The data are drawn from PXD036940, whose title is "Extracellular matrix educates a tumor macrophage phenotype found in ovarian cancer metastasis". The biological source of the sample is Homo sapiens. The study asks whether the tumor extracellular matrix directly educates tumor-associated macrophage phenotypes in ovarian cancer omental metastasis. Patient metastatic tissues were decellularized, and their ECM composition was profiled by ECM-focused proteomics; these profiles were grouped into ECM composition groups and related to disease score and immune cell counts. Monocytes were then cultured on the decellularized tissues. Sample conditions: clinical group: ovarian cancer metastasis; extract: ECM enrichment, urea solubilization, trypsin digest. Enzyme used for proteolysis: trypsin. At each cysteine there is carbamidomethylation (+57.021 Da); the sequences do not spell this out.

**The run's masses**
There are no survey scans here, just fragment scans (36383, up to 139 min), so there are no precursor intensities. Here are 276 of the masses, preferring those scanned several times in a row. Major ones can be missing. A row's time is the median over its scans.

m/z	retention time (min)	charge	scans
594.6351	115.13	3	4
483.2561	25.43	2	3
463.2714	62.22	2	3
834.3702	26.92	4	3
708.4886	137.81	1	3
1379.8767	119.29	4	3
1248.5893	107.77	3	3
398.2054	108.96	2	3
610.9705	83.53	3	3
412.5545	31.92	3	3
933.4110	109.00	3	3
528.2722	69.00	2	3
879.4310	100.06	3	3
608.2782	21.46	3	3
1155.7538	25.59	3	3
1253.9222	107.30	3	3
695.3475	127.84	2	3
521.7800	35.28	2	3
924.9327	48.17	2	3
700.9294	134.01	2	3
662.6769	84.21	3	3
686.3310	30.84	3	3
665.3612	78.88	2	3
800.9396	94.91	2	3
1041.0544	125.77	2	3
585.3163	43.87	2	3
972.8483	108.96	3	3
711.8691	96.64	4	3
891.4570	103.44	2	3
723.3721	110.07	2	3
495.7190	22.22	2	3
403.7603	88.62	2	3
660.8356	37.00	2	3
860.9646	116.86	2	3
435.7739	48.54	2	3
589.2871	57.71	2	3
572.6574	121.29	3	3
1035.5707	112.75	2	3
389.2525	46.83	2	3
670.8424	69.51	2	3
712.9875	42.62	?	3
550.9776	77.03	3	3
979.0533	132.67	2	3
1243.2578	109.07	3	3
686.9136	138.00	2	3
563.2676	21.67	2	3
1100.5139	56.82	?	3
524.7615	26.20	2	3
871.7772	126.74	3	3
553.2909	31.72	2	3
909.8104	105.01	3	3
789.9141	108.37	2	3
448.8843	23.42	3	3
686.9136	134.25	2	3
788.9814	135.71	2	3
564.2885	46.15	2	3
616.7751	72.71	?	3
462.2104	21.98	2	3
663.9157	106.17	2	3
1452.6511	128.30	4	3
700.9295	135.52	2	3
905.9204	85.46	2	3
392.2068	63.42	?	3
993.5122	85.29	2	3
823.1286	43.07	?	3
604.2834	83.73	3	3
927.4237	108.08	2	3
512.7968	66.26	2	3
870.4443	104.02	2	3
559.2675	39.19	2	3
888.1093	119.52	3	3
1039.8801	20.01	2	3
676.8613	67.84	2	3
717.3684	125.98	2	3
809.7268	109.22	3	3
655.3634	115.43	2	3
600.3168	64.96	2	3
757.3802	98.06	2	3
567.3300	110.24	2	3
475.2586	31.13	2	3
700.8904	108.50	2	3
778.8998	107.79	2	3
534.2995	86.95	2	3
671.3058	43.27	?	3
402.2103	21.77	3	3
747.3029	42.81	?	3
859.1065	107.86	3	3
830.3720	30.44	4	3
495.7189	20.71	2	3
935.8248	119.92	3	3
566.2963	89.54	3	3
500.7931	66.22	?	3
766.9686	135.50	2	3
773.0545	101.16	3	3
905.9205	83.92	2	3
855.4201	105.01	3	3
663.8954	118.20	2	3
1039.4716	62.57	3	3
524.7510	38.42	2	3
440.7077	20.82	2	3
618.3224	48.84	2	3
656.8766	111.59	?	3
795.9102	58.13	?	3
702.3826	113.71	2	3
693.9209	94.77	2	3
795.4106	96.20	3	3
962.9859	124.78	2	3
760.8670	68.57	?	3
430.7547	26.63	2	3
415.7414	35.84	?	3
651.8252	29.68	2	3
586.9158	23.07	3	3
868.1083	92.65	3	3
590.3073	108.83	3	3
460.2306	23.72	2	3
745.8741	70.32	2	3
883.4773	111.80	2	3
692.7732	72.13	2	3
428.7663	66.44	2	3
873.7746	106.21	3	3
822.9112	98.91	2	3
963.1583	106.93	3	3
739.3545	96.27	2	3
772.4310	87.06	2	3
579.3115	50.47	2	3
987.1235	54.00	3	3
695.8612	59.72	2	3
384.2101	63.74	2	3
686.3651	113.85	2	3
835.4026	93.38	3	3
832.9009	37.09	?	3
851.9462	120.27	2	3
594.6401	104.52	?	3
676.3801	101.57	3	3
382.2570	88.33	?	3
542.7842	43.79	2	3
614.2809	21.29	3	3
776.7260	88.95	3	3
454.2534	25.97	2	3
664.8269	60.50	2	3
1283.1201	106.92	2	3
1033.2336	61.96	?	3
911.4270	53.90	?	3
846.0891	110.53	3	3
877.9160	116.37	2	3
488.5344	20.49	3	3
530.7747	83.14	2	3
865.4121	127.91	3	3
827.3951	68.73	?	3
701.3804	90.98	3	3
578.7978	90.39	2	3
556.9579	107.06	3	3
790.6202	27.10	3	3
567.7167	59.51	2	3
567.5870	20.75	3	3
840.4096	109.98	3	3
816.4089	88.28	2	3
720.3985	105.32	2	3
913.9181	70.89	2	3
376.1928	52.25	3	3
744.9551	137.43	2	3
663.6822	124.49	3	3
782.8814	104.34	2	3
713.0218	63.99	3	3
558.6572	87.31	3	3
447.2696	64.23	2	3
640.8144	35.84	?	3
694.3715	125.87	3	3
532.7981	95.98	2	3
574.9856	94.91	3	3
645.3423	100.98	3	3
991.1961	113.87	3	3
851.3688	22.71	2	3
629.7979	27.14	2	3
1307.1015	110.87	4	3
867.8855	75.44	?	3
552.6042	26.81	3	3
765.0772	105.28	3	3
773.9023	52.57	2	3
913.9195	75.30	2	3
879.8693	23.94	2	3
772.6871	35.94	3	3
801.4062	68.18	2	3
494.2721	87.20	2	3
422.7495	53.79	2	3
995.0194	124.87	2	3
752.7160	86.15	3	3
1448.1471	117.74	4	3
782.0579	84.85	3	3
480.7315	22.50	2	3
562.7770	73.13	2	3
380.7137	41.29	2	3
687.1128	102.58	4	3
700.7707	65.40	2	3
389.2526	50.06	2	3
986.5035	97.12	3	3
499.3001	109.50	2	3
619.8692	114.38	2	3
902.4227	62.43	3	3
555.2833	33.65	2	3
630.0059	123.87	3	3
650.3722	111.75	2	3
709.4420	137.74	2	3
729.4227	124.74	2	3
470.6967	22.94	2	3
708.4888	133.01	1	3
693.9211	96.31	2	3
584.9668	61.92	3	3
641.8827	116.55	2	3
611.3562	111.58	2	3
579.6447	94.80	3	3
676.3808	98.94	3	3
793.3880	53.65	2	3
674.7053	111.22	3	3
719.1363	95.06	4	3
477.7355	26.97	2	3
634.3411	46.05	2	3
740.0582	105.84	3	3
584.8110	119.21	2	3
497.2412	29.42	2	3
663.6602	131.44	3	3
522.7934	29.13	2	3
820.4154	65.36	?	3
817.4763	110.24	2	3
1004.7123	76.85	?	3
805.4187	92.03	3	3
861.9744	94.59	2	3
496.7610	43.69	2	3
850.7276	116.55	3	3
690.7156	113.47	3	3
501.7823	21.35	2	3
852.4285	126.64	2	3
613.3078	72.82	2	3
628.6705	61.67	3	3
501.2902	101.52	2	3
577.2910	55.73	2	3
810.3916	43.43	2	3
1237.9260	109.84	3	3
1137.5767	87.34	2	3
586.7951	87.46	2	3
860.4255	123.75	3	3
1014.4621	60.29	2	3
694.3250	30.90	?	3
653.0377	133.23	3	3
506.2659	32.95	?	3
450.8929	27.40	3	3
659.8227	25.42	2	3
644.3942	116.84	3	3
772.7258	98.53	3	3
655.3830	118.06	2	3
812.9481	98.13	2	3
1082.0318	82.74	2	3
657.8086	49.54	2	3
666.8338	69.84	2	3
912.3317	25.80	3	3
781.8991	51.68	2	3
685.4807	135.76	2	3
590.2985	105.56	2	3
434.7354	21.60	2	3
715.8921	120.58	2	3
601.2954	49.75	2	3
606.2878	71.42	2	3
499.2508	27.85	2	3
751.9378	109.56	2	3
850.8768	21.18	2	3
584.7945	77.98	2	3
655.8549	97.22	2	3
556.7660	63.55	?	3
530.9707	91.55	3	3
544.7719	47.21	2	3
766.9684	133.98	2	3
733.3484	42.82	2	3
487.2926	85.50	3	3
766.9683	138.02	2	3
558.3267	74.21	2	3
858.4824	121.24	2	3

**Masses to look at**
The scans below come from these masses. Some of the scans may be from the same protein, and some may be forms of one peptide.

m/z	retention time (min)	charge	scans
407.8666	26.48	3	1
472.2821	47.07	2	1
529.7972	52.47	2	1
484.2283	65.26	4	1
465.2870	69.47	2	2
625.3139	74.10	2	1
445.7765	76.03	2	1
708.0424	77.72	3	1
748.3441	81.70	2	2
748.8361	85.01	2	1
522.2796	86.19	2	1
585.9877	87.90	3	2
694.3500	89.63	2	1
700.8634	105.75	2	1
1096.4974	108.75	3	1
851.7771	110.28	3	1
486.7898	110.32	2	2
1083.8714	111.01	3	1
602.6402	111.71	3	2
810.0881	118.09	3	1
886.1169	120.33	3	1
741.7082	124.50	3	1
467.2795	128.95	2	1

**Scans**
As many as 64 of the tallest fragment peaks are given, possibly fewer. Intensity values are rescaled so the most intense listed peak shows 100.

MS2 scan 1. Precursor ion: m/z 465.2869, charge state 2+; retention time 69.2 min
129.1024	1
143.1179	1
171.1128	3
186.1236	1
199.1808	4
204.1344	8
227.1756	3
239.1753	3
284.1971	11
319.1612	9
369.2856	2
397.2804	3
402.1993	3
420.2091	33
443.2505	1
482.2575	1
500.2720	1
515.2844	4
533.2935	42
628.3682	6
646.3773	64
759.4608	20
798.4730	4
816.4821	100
ID: IGILITDGK
Match probability: 0.99
Could also be: none
From: Collagen alpha-1(XIV) chain (COL14A1, Q05707)
Fragment assignments:
y8: 816.4821
y6: 646.3773
y5: 533.2935
y4: 420.2091
y7: 759.4608
b3: 284.1971
y3: 319.1612
y2: 204.1344
y6-18: 628.3682
y8-18: 798.4730
IL-28 internal: 199.1808
y5-18: 515.2844
b2: 171.1128
IL internal: 227.1756
y4-18: 402.1993
b4: 397.2804
a4: 369.2856
LITD internal: 443.2505
a2: 143.1179
y1-18: 129.1024
y2-18: 186.1236

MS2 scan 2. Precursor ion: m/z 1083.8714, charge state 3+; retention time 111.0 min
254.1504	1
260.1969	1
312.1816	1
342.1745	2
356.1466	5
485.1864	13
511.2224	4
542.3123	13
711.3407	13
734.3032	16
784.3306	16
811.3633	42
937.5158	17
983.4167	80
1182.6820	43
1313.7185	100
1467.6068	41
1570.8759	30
ID: VTYM(+15.99)TAQGDPEEEVIGTVMVPGSQNNLLLK
Match probability: 0.90
Could also be: none
From: Collagen alpha-1(XIV) chain (COL14A1, Q05707)
Fragment assignments:
y12: 1313.7185
b9: 983.4167
y11: 1182.6820
b7: 811.3633
b13: 1467.6068
y15: 1570.8759
PEEE internal: 485.1864
y10(2+): 542.3123
PEE internal: 356.1466
b4: 511.2224
NNL internal: 342.1745
VPG internal: 254.1504
y2: 260.1969

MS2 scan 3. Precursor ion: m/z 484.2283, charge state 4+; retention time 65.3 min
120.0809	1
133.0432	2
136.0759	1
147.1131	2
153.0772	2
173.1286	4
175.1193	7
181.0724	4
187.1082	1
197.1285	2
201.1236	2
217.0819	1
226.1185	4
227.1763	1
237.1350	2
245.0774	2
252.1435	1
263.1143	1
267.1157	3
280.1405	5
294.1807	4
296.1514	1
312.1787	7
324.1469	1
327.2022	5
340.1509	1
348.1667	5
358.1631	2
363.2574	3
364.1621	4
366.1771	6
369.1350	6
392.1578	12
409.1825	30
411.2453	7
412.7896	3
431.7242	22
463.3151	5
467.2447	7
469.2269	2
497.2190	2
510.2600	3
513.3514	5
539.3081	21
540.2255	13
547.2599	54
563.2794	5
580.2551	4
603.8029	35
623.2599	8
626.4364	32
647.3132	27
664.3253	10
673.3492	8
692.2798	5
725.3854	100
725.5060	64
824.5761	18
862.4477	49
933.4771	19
ID: (+43.01)-HVEMTSLCAHWQVHR
Match probability: 0.85
Could also be: something unlisted (confidence 0.15)
From: Collagen alpha-1(XIV) chain (COL14A1, Q05707)
Fragment assignments:
y5: 725.3854
y8(2+): 547.2599
y6: 862.4477
y9(2+): 603.8029
b3: 409.1825
y10(2+): 647.3132
y6(2+): 431.7242
y4: 539.3081
y7: 933.4771
b4: 540.2255
b5-18: 623.2599
y2: 312.1787
y3: 411.2453
y7(2+): 467.2447
y1: 175.1193
CAH internal: 369.1350
b2: 280.1405
SL-28 internal: 173.1286
b1: 181.0724
SL internal: 201.1236
VH internal: 237.1350
C(cam) immonium: 133.0432
a1: 153.0772
a2: 252.1435
HW internal: 324.1469
HW-28 internal: 296.1514

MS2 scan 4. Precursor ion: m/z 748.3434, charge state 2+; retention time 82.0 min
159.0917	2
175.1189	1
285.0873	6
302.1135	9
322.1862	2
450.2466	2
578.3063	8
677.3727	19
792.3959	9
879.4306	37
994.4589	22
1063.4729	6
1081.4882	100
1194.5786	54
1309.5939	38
ID: WDISDSDVQQFR
Match probability: 0.99
Could also be: none
From: Collagen alpha-1(XIV) chain (COL14A1, Q05707)
Fragment assignments:
y9: 1081.4882
y10: 1194.5786
y11: 1309.5939
y7: 879.4306
y8: 994.4589
y5: 677.3727
y6: 792.3959
b2: 302.1135
y4: 578.3063
y9-18: 1063.4729
W immonium: 159.0917
y3: 450.2466
y2: 322.1862
y1: 175.1189

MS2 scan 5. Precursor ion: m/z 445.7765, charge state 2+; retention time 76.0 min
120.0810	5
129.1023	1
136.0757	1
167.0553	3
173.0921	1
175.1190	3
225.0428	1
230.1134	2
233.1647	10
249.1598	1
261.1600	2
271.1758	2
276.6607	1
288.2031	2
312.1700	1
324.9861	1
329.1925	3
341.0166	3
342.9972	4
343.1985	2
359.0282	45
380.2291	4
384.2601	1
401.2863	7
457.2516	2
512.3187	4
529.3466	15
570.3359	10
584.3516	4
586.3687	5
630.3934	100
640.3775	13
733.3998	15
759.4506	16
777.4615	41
ID: LFTQILR
Match probability: 0.99
Could also be: none
From: Ras-related protein R-Ras (RRAS, P10301)
Fragment assignments:
y5: 630.3934
y6: 777.4615
y6-18: 759.4506
y4: 529.3466
a2: 233.1647
y3: 401.2863
F immonium: 120.0810
y6-18(2+): 380.2291
y4-17: 512.3187
y1: 175.1190
TQ internal: 230.1134
b2: 261.1600
y2: 288.2031
TQI internal: 343.1985
y2-17: 271.1758
y3-17: 384.2601

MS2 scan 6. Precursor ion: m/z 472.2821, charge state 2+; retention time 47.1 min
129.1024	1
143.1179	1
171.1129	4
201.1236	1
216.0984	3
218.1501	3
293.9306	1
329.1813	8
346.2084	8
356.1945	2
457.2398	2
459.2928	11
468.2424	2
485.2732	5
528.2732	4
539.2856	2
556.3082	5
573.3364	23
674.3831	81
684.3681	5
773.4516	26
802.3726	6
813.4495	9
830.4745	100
ID: LGVTNLQAK
Match probability: 0.99
Could also be: none
From: Collagen alpha-1(XIV) chain (COL14A1, Q05707)
Fragment assignments:
y8: 830.4745
y6: 674.3831
y7: 773.4516
y5: 573.3364
y4: 459.2928
y8-17: 813.4495
y3-17: 329.1813
y3: 346.2084
b5: 485.2732
y5-17: 556.3082
b2: 171.1129
TN internal: 216.0984
y2: 218.1501
b5-17: 468.2424
TNLQ internal: 457.2398
NLQ internal: 356.1945
y1-18: 129.1024
a2: 143.1179
y2-17: 201.1236

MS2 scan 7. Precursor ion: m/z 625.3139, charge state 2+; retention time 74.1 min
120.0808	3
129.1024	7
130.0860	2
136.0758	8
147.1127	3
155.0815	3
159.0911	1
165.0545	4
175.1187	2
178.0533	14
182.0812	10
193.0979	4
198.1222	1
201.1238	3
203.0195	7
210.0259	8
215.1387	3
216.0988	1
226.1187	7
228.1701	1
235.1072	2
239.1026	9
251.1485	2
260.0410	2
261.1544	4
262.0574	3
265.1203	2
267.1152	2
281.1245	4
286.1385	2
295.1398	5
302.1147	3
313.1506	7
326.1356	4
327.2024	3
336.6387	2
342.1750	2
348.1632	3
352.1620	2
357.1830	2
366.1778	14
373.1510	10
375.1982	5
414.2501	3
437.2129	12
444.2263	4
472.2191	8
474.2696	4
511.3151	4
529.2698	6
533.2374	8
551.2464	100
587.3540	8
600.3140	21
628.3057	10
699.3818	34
ID: VKWDAVPGASGY
Match probability: 0.99
Could also be: none
From: Collagen alpha-1(XIV) chain (COL14A1, Q05707)
Fragment assignments:
y6: 551.2464
b6: 699.3818
b5: 600.3140
y1: 182.0812
WDA internal: 373.1510
y2: 239.1026
Y immonium: 136.0758
y6-18: 533.2374
WDAV internal: 472.2191
PGAS internal: 313.1506
PGA internal: 226.1187
y3: 326.1356
PG internal: 155.0815
WD internal: 302.1147
b3: 414.2501
DAV internal: 286.1385
W immonium: 159.0911
b2: 228.1701
GAS internal: 216.0988

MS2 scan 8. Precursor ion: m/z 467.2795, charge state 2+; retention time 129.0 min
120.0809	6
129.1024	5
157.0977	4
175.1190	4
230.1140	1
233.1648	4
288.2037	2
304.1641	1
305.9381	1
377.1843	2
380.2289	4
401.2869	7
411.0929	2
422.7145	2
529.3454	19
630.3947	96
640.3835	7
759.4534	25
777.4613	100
Against scan 5, this peptide measures about 43.01 Da heavier. Recurring here: that scan's y1, y2, y3, y4, y5 and y6. Moved by the same mass: that scan's b2 to 304.1641.
ID: (+43.01)-LFTQILR
Match probability: 0.85
Could also be: something unlisted (confidence 0.15)
From: Ras-related protein R-Ras (RRAS, P10301)
Fragment assignments:
y6: 777.4613
y5: 630.3947
y4: 529.3454
y3: 401.2869
F immonium: 120.0809
a1: 129.1024
b1: 157.0977
y1: 175.1190
y6-18(2+): 380.2289
y2: 288.2037
FTQ internal: 377.1843
b2: 304.1641
TQ internal: 230.1140

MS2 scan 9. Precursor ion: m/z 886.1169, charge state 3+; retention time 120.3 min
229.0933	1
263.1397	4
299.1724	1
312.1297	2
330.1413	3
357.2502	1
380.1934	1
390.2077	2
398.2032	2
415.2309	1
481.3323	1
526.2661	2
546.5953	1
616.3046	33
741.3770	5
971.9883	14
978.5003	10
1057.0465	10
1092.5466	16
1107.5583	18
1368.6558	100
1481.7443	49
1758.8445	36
ID: GGNTLTGLALNYIFENSFKPEAGSR
Match probability: 0.99
Could also be: none
From: Collagen alpha-1(XIV) chain (COL14A1, Q05707)
Fragment assignments:
y12: 1368.6558
y13: 1481.7443
y15: 1758.8445
y6: 616.3046
y20(2+): 1107.5583
y10: 1092.5466
y17(2+): 971.9883
y9: 978.5003
y19(2+): 1057.0465
y13(2+): 741.3770
b4: 330.1413
y4: 390.2077
b4-18: 312.1297
b6-18: 526.2661
b3: 229.0933
ALN internal: 299.1724

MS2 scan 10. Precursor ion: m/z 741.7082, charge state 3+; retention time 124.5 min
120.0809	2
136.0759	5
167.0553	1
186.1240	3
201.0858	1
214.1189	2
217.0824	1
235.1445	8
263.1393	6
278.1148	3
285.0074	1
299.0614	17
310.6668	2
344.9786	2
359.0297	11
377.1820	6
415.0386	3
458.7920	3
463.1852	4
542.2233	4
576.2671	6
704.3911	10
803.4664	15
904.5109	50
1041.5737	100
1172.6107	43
ID: VYNVAEFDLMHTVVESLTR
Match probability: 0.90
Could also be: none
From: Collagen alpha-1(XIV) chain (COL14A1, Q05707)
Fragment assignments:
y9: 1041.5737
y8: 904.5109
y10: 1172.6107
y7: 803.4664
y6: 704.3911
a2: 235.1445
b3: 377.1820
b2: 263.1393
Y immonium: 136.0759
AEFD internal: 463.1852
YN internal: 278.1148
y3-18(2+): 186.1240
F immonium: 120.0809
NV internal: 214.1189
ES internal: 217.0824
AE internal: 201.0858

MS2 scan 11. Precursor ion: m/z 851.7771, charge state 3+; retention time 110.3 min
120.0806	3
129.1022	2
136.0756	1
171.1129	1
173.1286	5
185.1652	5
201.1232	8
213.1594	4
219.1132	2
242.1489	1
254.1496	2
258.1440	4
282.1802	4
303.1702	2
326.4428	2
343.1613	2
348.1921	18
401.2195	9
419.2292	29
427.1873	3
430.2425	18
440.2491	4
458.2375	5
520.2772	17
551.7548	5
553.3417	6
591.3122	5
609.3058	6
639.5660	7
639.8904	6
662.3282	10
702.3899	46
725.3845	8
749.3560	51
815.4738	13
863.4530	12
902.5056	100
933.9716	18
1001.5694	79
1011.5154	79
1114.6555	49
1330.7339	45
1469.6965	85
ID: SIFAIGVADADYSELVSIGSKPSAR
Match probability: 0.90
Could also be: none
From: Collagen alpha-1(XIV) chain (COL14A1, Q05707)
Fragment assignments:
y9: 902.5056
y10: 1001.5694
y20(2+): 1011.5154
y11: 1114.6555
y7: 702.3899
y13: 1330.7339
b4: 419.2292
b3: 348.1921
y4: 430.2425
y8: 815.4738
b4-18: 401.2195
b2: 201.1232
a2: 173.1286
LV-28 internal: 185.1652
LV internal: 213.1594
SIG internal: 258.1440
F immonium: 120.0806
FA internal: 219.1132
GVAD internal: 343.1613
AIG internal: 242.1489
Y immonium: 136.0756
IG internal: 171.1129

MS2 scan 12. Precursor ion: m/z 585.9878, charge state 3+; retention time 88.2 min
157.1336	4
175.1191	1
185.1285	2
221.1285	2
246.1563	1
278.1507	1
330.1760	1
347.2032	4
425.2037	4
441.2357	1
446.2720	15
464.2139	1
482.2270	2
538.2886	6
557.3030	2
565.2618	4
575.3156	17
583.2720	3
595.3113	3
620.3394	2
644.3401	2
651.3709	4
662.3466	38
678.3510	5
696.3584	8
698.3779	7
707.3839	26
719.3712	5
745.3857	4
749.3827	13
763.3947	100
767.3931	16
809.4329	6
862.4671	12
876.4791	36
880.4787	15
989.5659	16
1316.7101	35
ID: AITGPPTELITSEVTAR
Match probability: 0.99
Could also be: none
From: Collagen alpha-1(XIV) chain (COL14A1, Q05707)
Fragment assignments:
y7: 763.3947
y6: 662.3466
y8: 876.4791
y12: 1316.7101
y13(2+): 707.3839
y5: 575.3156
b8: 767.3931
y9: 989.5659
y4: 446.2720
b9: 880.4787
b8-18: 749.3827
b9-18: 862.4671
y13-18(2+): 698.3779
PPTEL internal: 538.2886
y3: 347.2032
a2: 157.1336
y7-18: 745.3857
PPTELI internal: 651.3709
PPTE internal: 425.2037
b2: 185.1285
y6-18: 644.3401
b7-18: 620.3394
y5-18: 557.3030
y1: 175.1191
PTEL internal: 441.2357
y3-17: 330.1760
y2: 246.1563

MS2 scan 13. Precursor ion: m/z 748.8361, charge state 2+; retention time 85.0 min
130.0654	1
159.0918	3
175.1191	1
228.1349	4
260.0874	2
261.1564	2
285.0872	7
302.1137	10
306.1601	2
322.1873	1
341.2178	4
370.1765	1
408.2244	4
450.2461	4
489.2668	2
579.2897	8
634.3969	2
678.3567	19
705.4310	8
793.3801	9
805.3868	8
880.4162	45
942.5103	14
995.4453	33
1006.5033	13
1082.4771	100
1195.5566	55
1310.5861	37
Against scan 4, this peptide measures about 0.99 Da heavier. Shared peaks include that scan's b2, y1, y2 and y3. Moved by the same mass: that scan's y4 to 579.2897, y5 to 678.3567, y6 to 793.3801, y7 to 880.4162, y8 to 995.4453.
ID: WDISDSDVQ(+0.98)QFR
Match probability: 0.95
Could also be: none
From: Collagen alpha-1(XIV) chain (COL14A1, Q05707)
Fragment assignments:
y9: 1082.4771
y10: 1195.5566
y7: 880.4162
y11: 1310.5861
y8: 995.4453
y5: 678.3567
b2: 302.1137
y6: 793.3801
y4: 579.2897
y3: 450.2461
W immonium: 159.0918
y1: 175.1191
y2: 322.1873

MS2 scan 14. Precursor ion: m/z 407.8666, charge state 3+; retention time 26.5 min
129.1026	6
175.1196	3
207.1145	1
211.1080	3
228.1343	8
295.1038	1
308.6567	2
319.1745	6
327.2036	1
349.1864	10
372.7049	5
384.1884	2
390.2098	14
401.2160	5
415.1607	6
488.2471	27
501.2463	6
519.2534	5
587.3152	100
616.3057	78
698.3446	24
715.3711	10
ID: ENSFKPEAGSR
Match probability: 0.99
Could also be: none
From: Collagen alpha-1(XIV) chain (COL14A1, Q05707)
Fragment assignments:
y6: 616.3057
y4: 390.2098
y5-18: 501.2463
y3: 319.1745
y5: 519.2534
y7(2+): 372.7049
y1: 175.1196
y6(2+): 308.6567

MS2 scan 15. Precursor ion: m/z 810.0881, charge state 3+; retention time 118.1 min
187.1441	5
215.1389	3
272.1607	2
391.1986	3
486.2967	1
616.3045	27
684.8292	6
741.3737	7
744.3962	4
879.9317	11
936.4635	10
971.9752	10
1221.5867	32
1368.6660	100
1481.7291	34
Compared with scan 9, the neutral mass is about 228.09 Da lighter. Recurring here: scan 9's y6, y12, y13, y13(2+) and y17(2+).
ID: TLTGLALNYIFENSFKPEAGSR
Match probability: 0.90
Could also be: none
From: Collagen alpha-1(XIV) chain (COL14A1, Q05707)
Fragment assignments:
y12: 1368.6660
y13: 1481.7291
y11: 1221.5867
y6: 616.3045
y15(2+): 879.9317
y17(2+): 971.9752
y16(2+): 936.4635
y13(2+): 741.3737
y12(2+): 684.8292
a2: 187.1441
y7: 744.3962
b2: 215.1389
LNY internal: 391.1986
LTG internal: 272.1607
b5: 486.2967

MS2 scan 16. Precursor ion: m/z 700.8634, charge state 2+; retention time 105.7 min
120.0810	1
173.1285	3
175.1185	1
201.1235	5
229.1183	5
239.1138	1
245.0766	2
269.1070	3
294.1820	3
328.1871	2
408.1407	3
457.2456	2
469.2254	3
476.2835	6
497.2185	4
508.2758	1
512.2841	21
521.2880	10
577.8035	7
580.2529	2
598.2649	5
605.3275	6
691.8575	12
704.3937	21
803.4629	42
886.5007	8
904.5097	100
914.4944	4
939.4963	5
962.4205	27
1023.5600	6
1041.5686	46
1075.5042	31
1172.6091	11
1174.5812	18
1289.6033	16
Relative to scan 10, this peptide measures about 822.39 Da lighter. Recurring here: that scan's y6, y7, y8, y9 and y10.
ID: DLMHTVVESLTR
Match probability: 0.99
Could also be: none
From: Collagen alpha-1(XIV) chain (COL14A1, Q05707)
Fragment assignments:
y8: 904.5097
y9: 1041.5686
y7: 803.4629
y9-18(2+): 512.2841
y6: 704.3937
precursor-18(2+): 691.8575
y10: 1172.6091
y9(2+): 521.2880
y8-18: 886.5007
y10-18(2+): 577.8035
y9-18: 1023.5600
y4: 476.2835
y5: 605.3275
b5: 598.2649
b2: 229.1183
a2: 201.1235
b4: 497.2185
a4: 469.2254
MH internal: 269.1070
VVE internal: 328.1871
b5-18: 580.2529
HT internal: 239.1138
y1: 175.1185

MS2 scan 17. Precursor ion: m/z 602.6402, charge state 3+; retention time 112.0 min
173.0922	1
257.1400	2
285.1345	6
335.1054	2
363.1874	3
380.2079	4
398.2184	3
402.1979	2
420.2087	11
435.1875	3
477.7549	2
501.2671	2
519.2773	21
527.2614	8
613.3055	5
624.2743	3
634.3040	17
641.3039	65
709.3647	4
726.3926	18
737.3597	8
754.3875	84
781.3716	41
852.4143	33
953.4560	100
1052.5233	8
ID: HFLENLVTAFDVGSEK
Match probability: 0.99
Could also be: none
From: Collagen alpha-1(XIV) chain (COL14A1, Q05707)
Fragment assignments:
y9: 953.4560
b6: 754.3875
b5: 641.3039
y7: 781.3716
y8: 852.4143
y5: 519.2773
a6: 726.3926
y6: 634.3040
y4: 420.2087
b4: 527.2614
b6-17: 737.3597
y10: 1052.5233
b2: 285.1345
a5: 613.3055
b3-18: 380.2079
b3: 398.2184
y3: 363.1874
b5-17: 624.2743
TAFD internal: 435.1875
b8(2+): 477.7549
y4-18: 402.1979
a2: 257.1400
y5-18: 501.2671
y3-18(2+): 173.0922

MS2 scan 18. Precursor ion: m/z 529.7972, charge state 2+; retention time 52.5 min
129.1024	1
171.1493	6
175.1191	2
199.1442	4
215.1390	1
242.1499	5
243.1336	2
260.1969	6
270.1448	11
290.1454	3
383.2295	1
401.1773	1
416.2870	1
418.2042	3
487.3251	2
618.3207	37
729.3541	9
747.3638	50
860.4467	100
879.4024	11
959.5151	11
ID: VVIESLQDR
Match probability: 0.99
Could also be: none
From: Collagen alpha-1(XIV) chain (COL14A1, Q05707)
Fragment assignments:
y7: 860.4467
y6: 747.3638
y5: 618.3207
y8: 959.5151
y6-18: 729.3541
a2: 171.1493
LQ internal: 242.1499
b2: 199.1442
y2: 290.1454
y3: 418.2042
y1: 175.1191
IE internal: 243.1336
IE-28 internal: 215.1390
y3-17: 401.1773

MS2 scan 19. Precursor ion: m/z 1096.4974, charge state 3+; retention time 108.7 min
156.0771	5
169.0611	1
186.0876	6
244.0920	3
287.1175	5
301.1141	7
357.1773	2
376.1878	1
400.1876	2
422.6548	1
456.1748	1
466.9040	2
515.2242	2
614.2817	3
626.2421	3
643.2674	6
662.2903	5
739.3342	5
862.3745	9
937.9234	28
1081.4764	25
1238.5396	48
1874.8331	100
ID: NADVNELQEIASEPDSTHVYNVAEFDLMH
Match probability: 0.90
Could also be: none
From: Collagen alpha-1(XIV) chain (COL14A1, Q05707)
Fragment assignments:
y16: 1874.8331
y10: 1238.5396
y16(2+): 937.9234
y19(2+): 1081.4764
y7: 862.3745
b3: 301.1141
b2: 186.0876
b6: 643.2674
b7-17: 739.3342
y2: 287.1175
y5: 662.2903
y1: 156.0771
b6-17: 626.2421
NE internal: 244.0920
y4: 515.2242
NEL internal: 357.1773
b4: 400.1876
FDL internal: 376.1878
b2-17: 169.0611

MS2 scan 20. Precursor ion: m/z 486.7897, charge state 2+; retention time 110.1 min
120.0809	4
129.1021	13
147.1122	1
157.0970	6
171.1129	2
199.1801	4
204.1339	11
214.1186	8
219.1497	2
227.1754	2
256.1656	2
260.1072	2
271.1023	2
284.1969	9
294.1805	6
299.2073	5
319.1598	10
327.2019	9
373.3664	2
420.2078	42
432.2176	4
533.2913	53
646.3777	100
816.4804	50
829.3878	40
Against scan 1, this peptide measures about 43.01 Da heavier. Recurring here: scan 1's y2, y3, y4, y5, y6 and y8. Shifted by that mass: that scan's b2 to 214.1186, b3 to 327.2019.
ID: (+43.01)-IGILITDGK
Match probability: 0.85
Could also be: something unlisted (confidence 0.15)
From: Collagen alpha-1(XIV) chain (COL14A1, Q05707)
Fragment assignments:
y6: 646.3777
y5: 533.2913
y8: 816.4804
y4: 420.2078
a1: 129.1021
y2: 204.1339
y3: 319.1598
b3: 327.2019
GIL internal: 284.1969
b2: 214.1186
b1: 157.0970
a3: 299.2073
IL-28 internal: 199.1801
IL internal: 227.1754
GI internal: 171.1129
y1: 147.1122

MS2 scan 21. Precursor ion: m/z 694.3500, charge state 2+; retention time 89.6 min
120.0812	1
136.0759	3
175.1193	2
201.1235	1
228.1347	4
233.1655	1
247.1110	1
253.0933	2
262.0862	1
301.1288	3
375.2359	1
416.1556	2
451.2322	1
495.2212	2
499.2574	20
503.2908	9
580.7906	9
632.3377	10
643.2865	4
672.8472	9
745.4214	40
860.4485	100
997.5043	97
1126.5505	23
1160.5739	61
ID: (+43.01)-AIYHDLEQSIR
Match probability: 0.80
Could also be: something unlisted (confidence 0.20)
From: Protein kinase C and casein kinase substrate in neurons protein 2 (PACSIN2, Q9UNF0), if the peptide is right
Fragment assignments:
y7: 860.4485
y8: 997.5043
y9: 1160.5739
y6: 745.4214
y8(2+): 499.2574
y5: 632.3377
y4: 503.2908
y9(2+): 580.7906
b2: 228.1347
b5: 643.2865
YH internal: 301.1288
Y immonium: 136.0759
y1: 175.1193
HD internal: 253.0933
HDLE internal: 495.2212
YHD internal: 416.1556
SI internal: 201.1235
y3: 375.2359

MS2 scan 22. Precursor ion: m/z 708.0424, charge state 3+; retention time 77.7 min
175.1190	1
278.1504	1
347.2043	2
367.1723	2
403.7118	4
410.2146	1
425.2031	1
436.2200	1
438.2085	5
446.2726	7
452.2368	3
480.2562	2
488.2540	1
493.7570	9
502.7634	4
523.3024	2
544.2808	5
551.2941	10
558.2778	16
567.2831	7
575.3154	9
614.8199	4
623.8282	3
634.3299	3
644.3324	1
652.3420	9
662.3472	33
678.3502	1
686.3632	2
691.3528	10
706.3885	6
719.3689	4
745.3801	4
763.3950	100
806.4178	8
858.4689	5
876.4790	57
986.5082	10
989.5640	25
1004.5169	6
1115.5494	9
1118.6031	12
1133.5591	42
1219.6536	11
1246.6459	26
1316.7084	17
Against scan 12, the neutral mass is about 366.16 Da heavier. Shared peaks include that scan's y3, y4, y5, y6, y7, y8, y9 and y12. Moved by the same mass: scan 12's b2 to 551.2941 (b6 here), b8 to 1133.5591 (b12 here), b9 to 1246.6459 (b13 here).
ID: ASAHAITGPPTELITSEVTAR
Match probability: 0.99
Could also be: none
From: Collagen alpha-1(XIV) chain (COL14A1, Q05707)
Fragment assignments:
y7: 763.3950
y8: 876.4790
b12: 1133.5591
y6: 662.3472
b13: 1246.6459
y9: 989.5640
y12: 1316.7084
y10: 1118.6031
y11: 1219.6536
b8-18: 691.3528
b6: 551.2941
b11-18: 986.5082
b12-18: 1115.5494
b7: 652.3420
b11-18(2+): 493.7570
y5: 575.3154
b9: 806.4178
b12(2+): 567.2831
y4: 446.2726
b11: 1004.5169
b5: 438.2085
y8-18: 858.4689
y7-18: 745.3801
b13-18(2+): 614.8199
b9(2+): 403.7118
b11(2+): 502.7634
b13(2+): 623.8282
b7-18: 634.3299
b10(2+): 452.2368
b4: 367.1723
a6: 523.3024
y3: 347.2043
PPTE internal: 425.2031
y6-18: 644.3324
a5: 410.2146
y1: 175.1190

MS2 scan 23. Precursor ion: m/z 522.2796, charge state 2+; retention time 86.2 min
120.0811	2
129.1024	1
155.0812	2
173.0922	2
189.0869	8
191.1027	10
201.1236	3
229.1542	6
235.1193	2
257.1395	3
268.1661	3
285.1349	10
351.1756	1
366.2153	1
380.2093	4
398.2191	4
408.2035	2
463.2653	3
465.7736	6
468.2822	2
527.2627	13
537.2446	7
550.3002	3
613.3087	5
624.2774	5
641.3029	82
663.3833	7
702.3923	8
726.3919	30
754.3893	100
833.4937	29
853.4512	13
Compared with scan 17, the neutral mass is about 762.35 Da lighter. Shared peaks include scan 17's b2, b3, b4, b5 and b6. Moved by the same mass: scan 17's y9 to 191.1027 (y2 here).
ID: HFLENLVTA
Match probability: 0.99
Could also be: none
From: Collagen alpha-1(XIV) chain (COL14A1, Q05707)
Fragment assignments:
b6: 754.3893
b5: 641.3029
a6: 726.3919
b4: 527.2627
b7: 853.4512
y2: 191.1027
b2: 285.1349
b5-17: 624.2774
a5: 613.3087
b3-18: 380.2093
b3: 398.2191
a2: 257.1395
VT internal: 201.1236
y2-18: 173.0922
F immonium: 120.0811

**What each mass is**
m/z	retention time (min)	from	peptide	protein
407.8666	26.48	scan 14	ENSFKPEAGSR	COL14A1
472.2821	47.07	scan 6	LGVTNLQAK	COL14A1
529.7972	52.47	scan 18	VVIESLQDR	COL14A1
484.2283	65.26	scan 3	(+43.01)-HVEMTSLCAHWQVHR	COL14A1
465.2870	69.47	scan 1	IGILITDGK	COL14A1
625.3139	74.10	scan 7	VKWDAVPGASGY	COL14A1
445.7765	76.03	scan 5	LFTQILR	RRAS
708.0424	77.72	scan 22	ASAHAITGPPTELITSEVTAR	COL14A1
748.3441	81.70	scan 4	WDISDSDVQQFR	COL14A1
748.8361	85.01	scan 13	WDISDSDVQ(+0.98)QFR	COL14A1
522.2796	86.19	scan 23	HFLENLVTA	COL14A1
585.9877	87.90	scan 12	AITGPPTELITSEVTAR	COL14A1
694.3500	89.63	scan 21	(+43.01)-AIYHDLEQSIR (uncertain)	PACSIN2, if the peptide is right
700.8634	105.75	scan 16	DLMHTVVESLTR	COL14A1
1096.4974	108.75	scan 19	NADVNELQEIASEPDSTHVYNVAEFDLMH	COL14A1
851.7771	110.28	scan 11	SIFAIGVADADYSELVSIGSKPSAR	COL14A1
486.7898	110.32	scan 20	(+43.01)-IGILITDGK	COL14A1
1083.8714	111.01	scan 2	VTYM(+15.99)TAQGDPEEEVIGTVMVPGSQNNLLLK	COL14A1
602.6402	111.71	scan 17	HFLENLVTAFDVGSEK	COL14A1
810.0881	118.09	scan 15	TLTGLALNYIFENSFKPEAGSR	COL14A1
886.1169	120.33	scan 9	GGNTLTGLALNYIFENSFKPEAGSR	COL14A1
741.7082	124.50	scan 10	VYNVAEFDLMHTVVESLTR	COL14A1
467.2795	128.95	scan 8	(+43.01)-LFTQILR	RRAS

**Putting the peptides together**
- Scans 1, 2, 3, 4, 6, 7, 9, 10, 11, 12, 13, 14, 15, 16, 17, 18, 19, 20, 22 and 23: 18 peptides of Collagen alpha-1(XIV) chain (COL14A1, Q05707). These scans cover residues 179-194, 232-256, 262-270, 296-332, 347-367, 461-472, 755-796, 920-943, 950-958 and 1163-1187 of its 1796 residues.